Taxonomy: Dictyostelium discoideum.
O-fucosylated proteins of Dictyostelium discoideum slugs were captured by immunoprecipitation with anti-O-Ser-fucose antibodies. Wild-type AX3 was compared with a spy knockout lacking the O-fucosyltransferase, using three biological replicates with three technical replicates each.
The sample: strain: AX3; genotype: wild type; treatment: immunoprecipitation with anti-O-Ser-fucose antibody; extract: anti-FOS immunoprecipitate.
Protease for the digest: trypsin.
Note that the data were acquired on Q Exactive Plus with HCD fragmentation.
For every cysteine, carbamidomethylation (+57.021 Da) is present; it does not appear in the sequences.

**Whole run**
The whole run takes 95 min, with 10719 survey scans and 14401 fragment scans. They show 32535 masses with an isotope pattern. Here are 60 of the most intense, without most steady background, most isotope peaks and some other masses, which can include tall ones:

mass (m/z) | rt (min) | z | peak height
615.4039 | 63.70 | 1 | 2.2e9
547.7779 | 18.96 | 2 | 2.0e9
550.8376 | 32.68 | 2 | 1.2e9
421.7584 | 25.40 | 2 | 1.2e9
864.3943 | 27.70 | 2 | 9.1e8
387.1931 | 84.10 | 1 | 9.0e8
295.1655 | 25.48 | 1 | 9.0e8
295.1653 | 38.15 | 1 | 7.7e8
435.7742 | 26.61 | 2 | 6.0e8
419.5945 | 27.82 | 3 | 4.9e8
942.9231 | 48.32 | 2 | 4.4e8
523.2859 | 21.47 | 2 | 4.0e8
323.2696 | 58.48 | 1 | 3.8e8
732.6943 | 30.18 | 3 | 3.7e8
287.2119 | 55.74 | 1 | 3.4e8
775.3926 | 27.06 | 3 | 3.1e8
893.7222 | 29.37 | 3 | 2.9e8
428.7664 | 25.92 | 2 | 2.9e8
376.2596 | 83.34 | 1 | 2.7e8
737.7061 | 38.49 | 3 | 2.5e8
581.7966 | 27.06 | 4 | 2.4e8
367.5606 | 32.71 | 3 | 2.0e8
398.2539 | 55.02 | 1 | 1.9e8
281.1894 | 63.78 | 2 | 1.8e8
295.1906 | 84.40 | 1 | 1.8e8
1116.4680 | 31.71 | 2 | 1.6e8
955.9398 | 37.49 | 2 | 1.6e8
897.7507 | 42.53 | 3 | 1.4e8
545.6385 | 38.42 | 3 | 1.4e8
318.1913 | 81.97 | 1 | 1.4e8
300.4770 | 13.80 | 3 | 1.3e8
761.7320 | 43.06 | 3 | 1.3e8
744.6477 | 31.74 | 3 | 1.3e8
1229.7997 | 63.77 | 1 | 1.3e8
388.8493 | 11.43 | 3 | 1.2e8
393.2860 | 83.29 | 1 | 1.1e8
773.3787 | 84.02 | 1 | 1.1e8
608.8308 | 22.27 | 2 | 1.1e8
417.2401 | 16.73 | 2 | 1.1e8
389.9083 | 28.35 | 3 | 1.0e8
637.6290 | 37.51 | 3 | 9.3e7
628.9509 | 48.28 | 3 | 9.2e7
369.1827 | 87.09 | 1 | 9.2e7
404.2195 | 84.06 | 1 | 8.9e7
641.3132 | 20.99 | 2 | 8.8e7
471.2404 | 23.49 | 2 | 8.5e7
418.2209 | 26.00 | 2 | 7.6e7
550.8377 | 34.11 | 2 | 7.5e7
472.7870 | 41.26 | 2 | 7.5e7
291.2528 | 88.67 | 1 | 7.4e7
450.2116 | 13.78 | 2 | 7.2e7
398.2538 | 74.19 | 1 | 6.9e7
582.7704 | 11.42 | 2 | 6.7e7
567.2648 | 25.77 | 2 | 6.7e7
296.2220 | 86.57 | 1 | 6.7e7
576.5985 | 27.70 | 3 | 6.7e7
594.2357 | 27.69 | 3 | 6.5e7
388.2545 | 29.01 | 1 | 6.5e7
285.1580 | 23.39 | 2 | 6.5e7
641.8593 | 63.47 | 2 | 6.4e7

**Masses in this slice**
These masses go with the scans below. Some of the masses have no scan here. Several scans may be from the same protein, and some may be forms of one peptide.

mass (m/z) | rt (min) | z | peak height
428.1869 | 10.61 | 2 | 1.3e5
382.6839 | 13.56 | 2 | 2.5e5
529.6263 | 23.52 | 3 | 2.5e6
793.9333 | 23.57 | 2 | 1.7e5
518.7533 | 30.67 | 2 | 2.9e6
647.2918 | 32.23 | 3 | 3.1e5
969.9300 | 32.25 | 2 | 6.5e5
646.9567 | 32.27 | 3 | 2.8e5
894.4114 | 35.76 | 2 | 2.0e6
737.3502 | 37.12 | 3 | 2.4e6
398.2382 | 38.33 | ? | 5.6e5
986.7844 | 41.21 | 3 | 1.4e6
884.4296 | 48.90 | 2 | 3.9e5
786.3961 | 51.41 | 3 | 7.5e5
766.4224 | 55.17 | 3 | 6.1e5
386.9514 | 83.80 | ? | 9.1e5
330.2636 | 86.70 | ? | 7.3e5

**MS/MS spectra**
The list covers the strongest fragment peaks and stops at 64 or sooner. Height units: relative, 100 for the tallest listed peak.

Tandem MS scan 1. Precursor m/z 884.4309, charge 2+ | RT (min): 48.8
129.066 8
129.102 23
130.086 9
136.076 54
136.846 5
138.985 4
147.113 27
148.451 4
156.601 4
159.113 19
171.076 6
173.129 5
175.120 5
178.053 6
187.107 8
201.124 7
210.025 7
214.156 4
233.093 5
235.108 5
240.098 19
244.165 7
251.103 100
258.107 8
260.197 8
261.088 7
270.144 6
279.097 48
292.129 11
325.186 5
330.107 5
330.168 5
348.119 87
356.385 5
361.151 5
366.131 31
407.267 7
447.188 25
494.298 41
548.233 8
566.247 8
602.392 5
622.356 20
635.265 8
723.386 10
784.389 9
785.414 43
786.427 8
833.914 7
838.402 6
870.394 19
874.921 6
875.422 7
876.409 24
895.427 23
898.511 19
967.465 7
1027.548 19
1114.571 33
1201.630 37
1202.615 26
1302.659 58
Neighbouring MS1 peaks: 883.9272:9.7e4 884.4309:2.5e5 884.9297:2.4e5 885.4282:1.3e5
Matched peaks: 129.102 [y1-H2O] | 130.086 [y1-NH3] | 136.076 [immonium Y] | 147.113 [y1] | 159.113 [internal-SV-CO] | 173.129 [internal-VT-CO] | 187.107 [internal-SV] | 201.124 [internal-VT] | 235.108 [internal-SF] | 251.103 [a2] | 260.197 [y2] | 261.088 [b2-H2O] | 279.097 [b2] | 292.129 [internal-YQ] | 330.168 [internal-SEI] | 348.119 [b3-H2O] | 366.131 [b3] | 407.267 [y3] | 447.188 [b4-H2O] | 494.298 [y4] | 548.233 [b5-H2O] | 566.247 [b5] | 622.356 [y5] | 635.265 [b6-H2O] | 785.414 [y6] | 874.921 [precursor-H2O(2+)] | 875.422 [precursor-NH3(2+)] | 898.511 [y7] | 1027.548 [y8] | 1114.571 [y9] | 1302.659 [y11]
Assignment: DYSVTSSEIYQSFLK with an M+1 precursor
Estimated confidence: confident
Other possibilities: none
From: Calcium-binding protein G (cbpG, Q54QT8)

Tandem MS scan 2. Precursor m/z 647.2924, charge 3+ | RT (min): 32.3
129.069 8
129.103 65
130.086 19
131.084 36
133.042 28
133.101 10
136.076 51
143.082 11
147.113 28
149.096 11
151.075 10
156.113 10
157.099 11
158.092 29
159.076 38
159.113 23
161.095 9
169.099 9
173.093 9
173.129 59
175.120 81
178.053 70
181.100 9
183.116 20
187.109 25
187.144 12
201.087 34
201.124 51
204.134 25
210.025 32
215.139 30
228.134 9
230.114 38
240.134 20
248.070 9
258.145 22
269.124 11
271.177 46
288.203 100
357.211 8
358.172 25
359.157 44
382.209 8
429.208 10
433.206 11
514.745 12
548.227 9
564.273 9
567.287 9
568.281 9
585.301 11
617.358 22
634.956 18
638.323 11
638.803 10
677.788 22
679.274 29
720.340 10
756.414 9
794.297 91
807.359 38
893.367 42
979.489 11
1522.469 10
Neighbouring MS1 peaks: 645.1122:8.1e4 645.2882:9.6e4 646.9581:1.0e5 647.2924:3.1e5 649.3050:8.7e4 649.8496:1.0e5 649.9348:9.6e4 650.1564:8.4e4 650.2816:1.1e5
Matched peaks: 129.103 [y1-H2O] | 130.086 [y1-NH3] | 131.084 [a2] | 133.042 [immonium C(cam)] | 147.113 [y1] | 159.076 [b2] | 187.109 [y2-NH3] | 204.134 [y2] | 228.134 [internal-AGV] | 269.124 [b3-H2O] | 358.172 [b4] | 429.208 [b5] | 433.206 [y4] | 548.227 [y5] | 567.287 [b7-H2O] | 585.301 [b7] | 677.788 [y12(2+)] | 679.274 [y6] | 794.297 [y7] | 893.367 [y8]
Assignment: ASQAAGVLCSTVDMDNDGK with an M+1 precursor
Estimated confidence: confident
Other possibilities: none
From: Calcium-binding protein G (cbpG, Q54QT8)

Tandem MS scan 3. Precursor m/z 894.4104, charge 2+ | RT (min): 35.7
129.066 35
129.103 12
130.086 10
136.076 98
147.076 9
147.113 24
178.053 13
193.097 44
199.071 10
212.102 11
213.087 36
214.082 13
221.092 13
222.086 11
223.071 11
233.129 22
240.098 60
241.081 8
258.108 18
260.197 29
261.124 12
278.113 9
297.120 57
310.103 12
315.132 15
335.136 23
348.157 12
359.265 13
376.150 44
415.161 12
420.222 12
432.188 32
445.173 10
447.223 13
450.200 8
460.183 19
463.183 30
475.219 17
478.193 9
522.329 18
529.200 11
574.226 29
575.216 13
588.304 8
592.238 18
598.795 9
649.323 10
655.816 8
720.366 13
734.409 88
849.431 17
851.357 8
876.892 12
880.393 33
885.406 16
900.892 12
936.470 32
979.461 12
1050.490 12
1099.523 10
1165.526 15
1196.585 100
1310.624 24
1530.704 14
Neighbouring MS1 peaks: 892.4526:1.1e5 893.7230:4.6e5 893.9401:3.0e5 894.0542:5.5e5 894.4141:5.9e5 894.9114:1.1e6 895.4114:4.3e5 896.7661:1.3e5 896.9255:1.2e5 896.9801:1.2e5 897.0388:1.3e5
Matched peaks: 129.103 [y1-H2O] | 130.086 [y1-NH3] | 136.076 [immonium Y] | 147.113 [y1] | 193.097 [internal-GY-CO] | 212.102 [internal-NP] | 213.087 [internal-DP] | 221.092 [internal-GY] | 233.129 [internal-PY-CO] | 240.098 [b2-H2O] | 241.081 [b2-NH3] | 258.108 [b2] | 260.197 [y2] | 261.124 [internal-PY] | 278.113 [internal-YN] | 297.120 [b3-H2O] | 315.132 [b3] | 335.136 [internal-GYN] | 348.157 [internal-PYS] | 359.265 [y3] | 376.150 [internal-PDY] | 432.188 [internal-GYNP] | 450.200 [a4] | 460.183 [b4-H2O] | 463.183 [internal-PYSD] | 475.219 [internal-PDYV] | 478.193 [b4] | 522.329 [y4] | 574.226 [b5-H2O] | 575.216 [b5-NH3] | 588.304 [internal-PDYVL] | 592.238 [b5] | 598.795 [y10(2+)] | 655.816 [y11(2+)] | 734.409 [y6] | 849.431 [y7] | 885.406 [precursor-H2O(2+)] | 936.470 [y8] | 1099.523 [y9] | 1196.585 [y10] | 1310.624 [y11] | 1530.704 [y13]
Assignment: EQGYNPYSDPDYVLK
Estimated confidence: confident
Other possibilities: none
From: Calcium-binding protein G (cbpG, Q54QT8)
Likely also present: AGYRDGFGASGSCEVDAVCATQSGTR/3 at m/z 893.72, with 129.066 [b2] | 420.222 [y4] | 649.323 [y6] | 720.366 [y7] | 880.393 [y8] | 979.461 [y9] | 1165.526 [y11]

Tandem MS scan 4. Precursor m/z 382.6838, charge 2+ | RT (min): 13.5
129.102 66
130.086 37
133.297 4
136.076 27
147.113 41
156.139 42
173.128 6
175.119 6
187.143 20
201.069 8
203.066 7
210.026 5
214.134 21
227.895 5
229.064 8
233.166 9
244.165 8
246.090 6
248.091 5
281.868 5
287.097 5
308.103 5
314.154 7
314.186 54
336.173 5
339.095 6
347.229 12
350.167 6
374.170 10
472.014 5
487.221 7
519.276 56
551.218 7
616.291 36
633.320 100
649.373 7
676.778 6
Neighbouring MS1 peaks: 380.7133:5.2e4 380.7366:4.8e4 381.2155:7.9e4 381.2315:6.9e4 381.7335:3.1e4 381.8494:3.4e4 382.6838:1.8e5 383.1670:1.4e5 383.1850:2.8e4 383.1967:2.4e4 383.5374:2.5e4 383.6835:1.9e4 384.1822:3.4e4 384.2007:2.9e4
Matched peaks: 129.102 [y1-H2O] | 130.086 [y1-NH3] | 147.113 [y1] | 203.066 [internal-DS] | 229.064 [b2-NH3] | 246.090 [b2] | 287.097 [internal-NGD] | 347.229 [y3] | 374.170 [precursor-NH3(2+)] | 519.276 [y5] | 616.291 [y6-NH3] | 633.320 [y6]
Assignment: MNGDSLK
Estimated confidence: fairly confident
Other possibilities: none
From: Calcium-binding protein G (cbpG, Q54QT8)

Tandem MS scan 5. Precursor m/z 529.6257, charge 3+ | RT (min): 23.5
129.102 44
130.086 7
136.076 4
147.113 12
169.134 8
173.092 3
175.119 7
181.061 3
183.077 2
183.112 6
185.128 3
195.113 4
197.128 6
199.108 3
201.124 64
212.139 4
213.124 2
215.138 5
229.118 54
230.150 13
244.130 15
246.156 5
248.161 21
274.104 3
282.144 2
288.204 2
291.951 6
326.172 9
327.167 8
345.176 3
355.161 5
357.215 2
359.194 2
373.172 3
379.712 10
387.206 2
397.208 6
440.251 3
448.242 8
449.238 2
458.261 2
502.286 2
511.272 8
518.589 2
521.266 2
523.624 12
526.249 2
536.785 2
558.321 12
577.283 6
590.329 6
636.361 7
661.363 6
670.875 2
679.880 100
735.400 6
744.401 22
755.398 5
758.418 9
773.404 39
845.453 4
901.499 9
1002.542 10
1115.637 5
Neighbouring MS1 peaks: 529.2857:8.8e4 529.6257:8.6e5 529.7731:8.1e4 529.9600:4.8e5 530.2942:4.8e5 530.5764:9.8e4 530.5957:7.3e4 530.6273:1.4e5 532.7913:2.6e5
Matched peaks: 129.102 [y1-H2O] | 130.086 [y1-NH3] | 147.113 [y1] | 169.134 [internal-PV-CO] | 197.128 [internal-PV] | 201.124 [a2] | 215.138 [internal-LT] | 229.118 [b2] | 230.150 [y2-H2O] | 244.130 [internal-SGV] | 248.161 [y2] | 274.104 [internal-ESG] | 326.172 [internal-PVE] | 345.176 [a4] | 355.161 [b4-H2O] | 357.215 [internal-SGVL] | 359.194 [y3-H2O] | 373.172 [b4] | 387.206 [y7(2+)] | 397.208 [internal-PVEA] | 448.242 [y4] | 523.624 [precursor-H2O(3+)] | 526.249 [internal-PVEAE] | 558.321 [y10(2+)] | 577.283 [y5] | 636.361 [y12(2+)] | 670.875 [y13-H2O(2+)] | 679.880 [y13(2+)] | 735.400 [y14-H2O(2+)] | 744.401 [y14(2+)] | 755.398 [y7-H2O] | 773.404 [y7] | 901.499 [y8] | 1002.542 [y9] | 1115.637 [y10]
Assignment: VESGVLTKPVEAETK
Estimated confidence: confident
Other possibilities: none

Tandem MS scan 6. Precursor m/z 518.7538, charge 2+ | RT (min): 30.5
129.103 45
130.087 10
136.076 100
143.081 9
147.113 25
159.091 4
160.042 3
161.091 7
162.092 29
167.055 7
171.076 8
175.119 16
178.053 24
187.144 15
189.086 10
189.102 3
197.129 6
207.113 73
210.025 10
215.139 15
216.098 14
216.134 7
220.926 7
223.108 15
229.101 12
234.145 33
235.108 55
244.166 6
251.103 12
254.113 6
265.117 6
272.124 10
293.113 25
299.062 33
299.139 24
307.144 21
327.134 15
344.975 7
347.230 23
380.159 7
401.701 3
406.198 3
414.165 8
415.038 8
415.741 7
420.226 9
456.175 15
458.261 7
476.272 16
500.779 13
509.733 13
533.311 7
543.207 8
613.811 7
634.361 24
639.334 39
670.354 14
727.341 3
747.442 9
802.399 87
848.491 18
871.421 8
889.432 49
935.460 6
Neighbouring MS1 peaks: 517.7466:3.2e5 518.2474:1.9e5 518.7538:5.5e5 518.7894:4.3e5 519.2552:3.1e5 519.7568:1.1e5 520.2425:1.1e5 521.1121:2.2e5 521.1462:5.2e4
Matched peaks: 129.103 [y1-H2O] | 130.087 [y1-NH3] | 136.076 [immonium Y] | 147.113 [y1] | 207.113 [a2] | 216.134 [y2-H2O] | 223.108 [internal-SY-CO] | 234.145 [y2] | 235.108 [b2] | 251.103 [internal-SY] | 265.117 [internal-YE-CO] | 293.113 [internal-YE] | 299.139 [internal-YY-CO] | 327.134 [internal-YY] | 347.230 [y3] | 380.159 [b3-H2O] | 401.701 [y6(2+)] | 406.198 [internal-YEI] | 414.165 [internal-SYY] | 456.175 [internal-YYE] | 458.261 [y4-H2O] | 476.272 [y4] | 543.207 [internal-SYYE] | 639.334 [y5] | 802.399 [y6] | 871.421 [y7-H2O] | 889.432 [y7]
Assignment: FSYYEISK
Estimated confidence: confident
Other possibilities: none
From: Calcium-binding protein G (cbpG, Q54QT8)
Likely also present: STTITLLCK/2 at m/z 518.79, with 189.086 [b2] | 307.144 [y2] | 420.226 [y3] | 533.311 [y4] | 634.361 [y5] | 747.442 [y6] | 848.491 [y7]

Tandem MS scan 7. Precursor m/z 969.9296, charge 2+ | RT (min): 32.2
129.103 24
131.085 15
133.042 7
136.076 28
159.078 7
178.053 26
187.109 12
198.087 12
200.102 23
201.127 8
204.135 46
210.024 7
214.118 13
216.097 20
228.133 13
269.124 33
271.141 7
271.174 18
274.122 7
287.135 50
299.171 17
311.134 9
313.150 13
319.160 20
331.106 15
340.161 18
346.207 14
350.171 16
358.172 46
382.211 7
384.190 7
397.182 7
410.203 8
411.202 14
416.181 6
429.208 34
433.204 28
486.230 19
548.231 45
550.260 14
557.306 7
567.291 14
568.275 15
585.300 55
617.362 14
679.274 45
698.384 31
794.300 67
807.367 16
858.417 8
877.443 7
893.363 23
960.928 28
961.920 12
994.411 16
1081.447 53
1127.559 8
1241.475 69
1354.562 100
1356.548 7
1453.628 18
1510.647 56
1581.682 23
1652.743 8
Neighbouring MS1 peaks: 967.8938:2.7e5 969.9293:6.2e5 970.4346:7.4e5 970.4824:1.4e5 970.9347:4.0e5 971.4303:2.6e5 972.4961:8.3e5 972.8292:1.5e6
Matched peaks: 129.103 [y1-H2O] | 133.042 [immonium C(cam)] | 159.078 [b2] | 187.109 [y2-NH3] | 198.087 [internal-SQ-H2O] | 200.102 [internal-QA] | 204.135 [y2] | 216.097 [internal-SQ] | 228.133 [internal-AGV] | 269.124 [b3-H2O] | 271.141 [internal-QAA] | 274.122 [internal-LC] | 287.135 [b3] | 299.171 [internal-AAGV] | 319.160 [y3] | 340.161 [b4-H2O] | 358.172 [b4] | 411.202 [b5-H2O] | 416.181 [y4-NH3] | 429.208 [b5] | 433.204 [y4] | 486.230 [b6] | 548.231 [y5] | 557.306 [a7] | 567.291 [b7-H2O] | 568.275 [b7-NH3] | 585.300 [b7] | 679.274 [y6] | 698.384 [b8] | 794.300 [y7] | 858.417 [b9] | 893.363 [y8] | 960.928 [precursor-H2O(2+)] | 994.411 [y9] | 1081.447 [y10] | 1127.559 [b12-H2O] | 1241.475 [y11] | 1354.562 [y12] | 1453.628 [y13] | 1510.647 [y14] | 1581.682 [y15] | 1652.743 [y16]
Assignment: ASQAAGVLCSTVDMDNDGK
Estimated confidence: confident
Other possibilities: none
From: Calcium-binding protein G (cbpG, Q54QT8)

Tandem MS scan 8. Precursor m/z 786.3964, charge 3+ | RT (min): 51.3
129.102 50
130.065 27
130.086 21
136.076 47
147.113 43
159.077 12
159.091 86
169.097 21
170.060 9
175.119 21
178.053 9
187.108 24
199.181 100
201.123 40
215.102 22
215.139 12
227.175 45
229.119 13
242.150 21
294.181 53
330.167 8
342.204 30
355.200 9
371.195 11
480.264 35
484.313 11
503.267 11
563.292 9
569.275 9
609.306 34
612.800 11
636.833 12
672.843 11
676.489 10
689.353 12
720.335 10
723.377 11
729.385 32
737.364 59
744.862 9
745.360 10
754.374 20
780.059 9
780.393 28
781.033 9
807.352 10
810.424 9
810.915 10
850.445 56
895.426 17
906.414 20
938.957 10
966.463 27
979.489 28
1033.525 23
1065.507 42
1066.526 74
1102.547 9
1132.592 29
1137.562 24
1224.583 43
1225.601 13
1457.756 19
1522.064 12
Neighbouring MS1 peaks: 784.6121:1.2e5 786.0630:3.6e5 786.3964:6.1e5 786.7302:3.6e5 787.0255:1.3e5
Matched peaks: 129.102 [y1-H2O] | 130.086 [y1-NH3] | 136.076 [immonium Y] | 147.113 [y1] | 159.077 [internal-SA] | 159.091 [immonium W] | 169.097 [internal-VS-H2O] | 187.108 [internal-VS] | 199.181 [a2] | 201.123 [internal-ID-CO] | 227.175 [b2] | 229.119 [internal-ID] | 242.150 [internal-LQ] | 294.181 [y2] | 330.167 [internal-SEL] | 342.204 [b3] | 371.195 [internal-ELQ] | 480.264 [y3] | 569.275 [y9(2+)] | 609.306 [y4] | 612.800 [y10(2+)] | 636.833 [b12-H2O(2+)] | 689.353 [b13(2+)] | 720.335 [y5-NH3] | 737.364 [y5] | 744.862 [b14-H2O(2+)] | 745.360 [b14-NH3(2+)] | 780.059 [precursor-H2O(3+)] | 780.393 [precursor-NH3(3+)] | 810.424 [b15(2+)] | 850.445 [y6] | 938.957 [b17(2+)] | 979.489 [y7] | 1033.525 [b9] | 1065.507 [y18(2+)] | 1066.526 [y8] | 1132.592 [b10] | 1137.562 [y9] | 1224.583 [y10]
Assignment: IIDLDKDGYVSASELQEWFK with an M+1 precursor
Estimated confidence: confident
Other possibilities: none
From: Calcium-binding protein G (cbpG, Q54QT8)

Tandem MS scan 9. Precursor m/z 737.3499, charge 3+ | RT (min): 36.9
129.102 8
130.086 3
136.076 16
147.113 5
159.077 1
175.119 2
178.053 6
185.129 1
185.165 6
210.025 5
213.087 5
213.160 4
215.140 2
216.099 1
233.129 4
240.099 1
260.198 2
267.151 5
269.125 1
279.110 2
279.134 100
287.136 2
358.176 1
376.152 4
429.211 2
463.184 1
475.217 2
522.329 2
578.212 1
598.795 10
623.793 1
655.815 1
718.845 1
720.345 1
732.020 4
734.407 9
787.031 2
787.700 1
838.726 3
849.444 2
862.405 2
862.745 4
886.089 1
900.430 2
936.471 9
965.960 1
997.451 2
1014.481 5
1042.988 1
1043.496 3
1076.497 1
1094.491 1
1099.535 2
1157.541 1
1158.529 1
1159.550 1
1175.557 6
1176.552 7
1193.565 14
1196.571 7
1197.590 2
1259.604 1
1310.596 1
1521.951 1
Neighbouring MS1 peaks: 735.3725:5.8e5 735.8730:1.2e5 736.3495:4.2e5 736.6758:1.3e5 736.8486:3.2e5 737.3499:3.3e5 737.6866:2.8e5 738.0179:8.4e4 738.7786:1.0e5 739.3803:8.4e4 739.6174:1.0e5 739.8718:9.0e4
Compared with scan 3, this peptide measures about 422.22 Da heavier. The peaks in common include that scan's y4, y6, y7, y8, y9, y10, y10(2+) and y11(2+). Shifted by that mass: scan 3's b4 to 900.430 (b7 here), b5 to 1014.481 (b8 here).
Matched peaks: 129.102 [y1-H2O] | 130.086 [y1-NH3] | 136.076 [immonium Y] | 147.113 [y1] | 260.198 [y2] | 267.151 [a2] | 376.152 [internal-PDY] | 463.184 [internal-PYSD] | 475.217 [internal-PDYV] | 522.329 [y4] | 598.795 [y10(2+)] | 655.815 [y11(2+)] | 720.345 [b6-NH3] | 734.407 [y6] | 849.444 [y7] | 900.430 [b7] | 936.471 [y8] | 997.451 [b8-NH3] | 1014.481 [b8] | 1094.491 [b9-NH3] | 1099.535 [y9] | 1196.571 [y10]
Assignment: FFKEQGYNPYSDPDYVLK
Estimated confidence: confident
Other possibilities: none
From: Calcium-binding protein G (cbpG, Q54QT8)

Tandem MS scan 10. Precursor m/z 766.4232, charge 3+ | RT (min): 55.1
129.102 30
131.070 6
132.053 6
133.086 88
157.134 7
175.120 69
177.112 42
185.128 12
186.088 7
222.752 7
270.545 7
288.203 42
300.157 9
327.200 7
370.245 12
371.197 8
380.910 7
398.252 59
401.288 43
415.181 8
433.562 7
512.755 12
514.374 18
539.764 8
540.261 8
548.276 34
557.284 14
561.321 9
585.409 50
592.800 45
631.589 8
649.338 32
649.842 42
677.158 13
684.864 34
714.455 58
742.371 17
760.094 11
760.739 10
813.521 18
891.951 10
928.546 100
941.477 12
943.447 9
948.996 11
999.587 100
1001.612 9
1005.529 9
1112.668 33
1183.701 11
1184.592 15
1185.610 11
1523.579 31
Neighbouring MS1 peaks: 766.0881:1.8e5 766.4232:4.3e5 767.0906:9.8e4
Matched peaks: 157.134 [internal-AL-CO] | 175.120 [y1] | 177.112 [b3-NH3(2+)] | 185.128 [internal-AL] | 186.088 [internal-NA] | 288.203 [y2] | 300.157 [internal-LAD] | 370.245 [b3] | 371.197 [b6(2+)] | 398.252 [y7-H2O(2+)] | 401.288 [y3] | 415.181 [internal-ADVE] | 512.755 [b9-H2O(2+)] | 514.374 [y4] | 548.276 [b10-H2O(2+)] | 557.284 [b10(2+)] | 585.409 [y5] | 592.800 [b11(2+)] | 649.338 [b12(2+)] | 649.842 [b12(2+) isotope] | 684.864 [b13(2+)] | 714.455 [y6] | 742.371 [b14(2+)] | 760.094 [precursor-H2O(3+)] | 813.521 [y7] | 891.951 [b17(2+)] | 928.546 [y8] | 941.477 [b8] | 999.587 [y9] | 1112.668 [y10] | 1183.701 [y11] | 1184.592 [b11]
Assignment: KQIEQNAETAALADVEALLLR with an M+1 precursor
Estimated confidence: confident
Other possibilities: none
From: Calcium-binding protein G (cbpG, Q54QT8)

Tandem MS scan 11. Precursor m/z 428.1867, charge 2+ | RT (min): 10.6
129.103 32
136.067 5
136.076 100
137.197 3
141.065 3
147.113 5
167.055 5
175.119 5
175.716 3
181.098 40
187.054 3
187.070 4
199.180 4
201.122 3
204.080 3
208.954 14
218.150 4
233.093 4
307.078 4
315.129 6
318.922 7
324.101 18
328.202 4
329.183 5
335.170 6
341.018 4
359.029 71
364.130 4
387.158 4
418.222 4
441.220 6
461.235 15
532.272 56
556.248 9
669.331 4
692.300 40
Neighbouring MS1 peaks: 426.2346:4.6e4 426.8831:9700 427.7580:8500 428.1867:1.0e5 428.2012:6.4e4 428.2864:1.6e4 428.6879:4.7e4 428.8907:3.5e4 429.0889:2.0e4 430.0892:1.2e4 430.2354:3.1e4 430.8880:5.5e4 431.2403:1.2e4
Matched peaks: 129.103 [y1-H2O] | 136.076 [immonium Y] | 147.113 [y1] | 187.070 [internal-AD] | 201.122 [y2-NH3] | 218.150 [y2] | 315.129 [internal-ADQ] | 324.101 [b2] | 329.183 [y3-NH3] | 461.235 [y4] | 532.272 [y5] | 692.300 [y6]
Assignment: YCADQAK
Estimated confidence: fairly confident
Other possibilities: none
From: Calcium-binding protein G (cbpG, Q54QT8)

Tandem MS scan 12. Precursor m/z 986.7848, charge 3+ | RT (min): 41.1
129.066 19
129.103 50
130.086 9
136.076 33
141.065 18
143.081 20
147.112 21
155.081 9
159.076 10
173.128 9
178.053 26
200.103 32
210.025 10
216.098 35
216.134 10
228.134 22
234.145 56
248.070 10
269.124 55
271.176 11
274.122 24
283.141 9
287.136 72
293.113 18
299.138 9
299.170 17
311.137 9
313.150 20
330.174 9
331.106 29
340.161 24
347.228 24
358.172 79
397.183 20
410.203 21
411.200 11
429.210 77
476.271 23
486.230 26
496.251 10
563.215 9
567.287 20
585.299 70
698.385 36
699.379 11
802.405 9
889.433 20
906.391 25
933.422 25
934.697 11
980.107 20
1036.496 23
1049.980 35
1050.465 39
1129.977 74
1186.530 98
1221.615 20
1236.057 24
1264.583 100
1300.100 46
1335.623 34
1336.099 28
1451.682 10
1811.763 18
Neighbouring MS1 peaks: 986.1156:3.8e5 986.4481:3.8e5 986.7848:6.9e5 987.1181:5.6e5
Matched peaks: 129.066 [internal-AG] | 129.103 [y1-H2O] | 130.086 [y1-NH3] | 136.076 [immonium Y] | 141.065 [b2-H2O] | 143.081 [internal-AA] | 147.112 [y1] | 159.076 [b2] | 200.103 [internal-QA] | 216.098 [internal-SQ] | 216.134 [y2-H2O] | 228.134 [internal-AGV] | 234.145 [y2] | 248.070 [internal-CS] | 269.124 [b3-H2O] | 274.122 [internal-LC] | 287.136 [b3] | 293.113 [internal-YE] | 299.170 [internal-AAGV] | 330.174 [a4] | 340.161 [b4-H2O] | 347.228 [y3] | 358.172 [b4] | 411.200 [b5-H2O] | 429.210 [b5] | 476.271 [y4] | 486.230 [b6] | 567.287 [b7-H2O] | 585.299 [b7] | 698.385 [b8] | 802.405 [y6] | 889.433 [y7] | 906.391 [y15(2+)] | 933.422 [y25(3+)] | 980.107 [precursor-H2O(3+)] | 1036.496 [y8] | 1049.980 [y18(2+)] | 1129.977 [y19(2+)] | 1186.530 [y20(2+)] | 1221.615 [y10] | 1236.057 [y21(2+)] | 1264.583 [y22(2+)] | 1300.100 [y23(2+)] | 1335.623 [y24(2+)] | 1811.763 [y15]
Assignment: ASQAAGVLCSTVDMDNDGKFSYYEISK with an M+2 precursor
Estimated confidence: confident
Other possibilities: none
From: Calcium-binding protein G (cbpG, Q54QT8)

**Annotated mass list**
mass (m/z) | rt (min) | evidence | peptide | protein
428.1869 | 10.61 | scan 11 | YCADQAK | cbpG
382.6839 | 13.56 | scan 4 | MNGDSLK | cbpG
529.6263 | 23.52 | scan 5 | VESGVLTKPVEAETK | -
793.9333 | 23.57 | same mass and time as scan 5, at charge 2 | VESGVLTKPVEAETK | -
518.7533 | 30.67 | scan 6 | FSYYEISK | cbpG
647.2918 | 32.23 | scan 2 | ASQAAGVLCSTVDMDNDGK with an M+1 precursor | cbpG
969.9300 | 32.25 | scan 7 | ASQAAGVLCSTVDMDNDGK | cbpG
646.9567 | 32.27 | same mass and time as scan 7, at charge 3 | ASQAAGVLCSTVDMDNDGK | cbpG
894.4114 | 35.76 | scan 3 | EQGYNPYSDPDYVLK | cbpG
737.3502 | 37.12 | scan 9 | FFKEQGYNPYSDPDYVLK | cbpG
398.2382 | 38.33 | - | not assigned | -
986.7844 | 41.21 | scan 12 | ASQAAGVLCSTVDMDNDGKFSYYEISK with an M+2 precursor | cbpG
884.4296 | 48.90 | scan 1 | DYSVTSSEIYQSFLK with an M+1 precursor | cbpG
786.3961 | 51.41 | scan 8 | IIDLDKDGYVSASELQEWFK with an M+1 precursor | cbpG
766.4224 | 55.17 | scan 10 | KQIEQNAETAALADVEALLLR with an M+1 precursor | cbpG
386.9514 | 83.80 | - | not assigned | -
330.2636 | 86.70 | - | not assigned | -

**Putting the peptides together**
- Scans 1, 2, 3, 4, 6, 7, 8, 9, 10, 11 and 12: 10 peptides of Calcium-binding protein G (cbpG, Q54QT8). These scans cover residues 26-40, 42-103 and 120-157 of its 169 residues.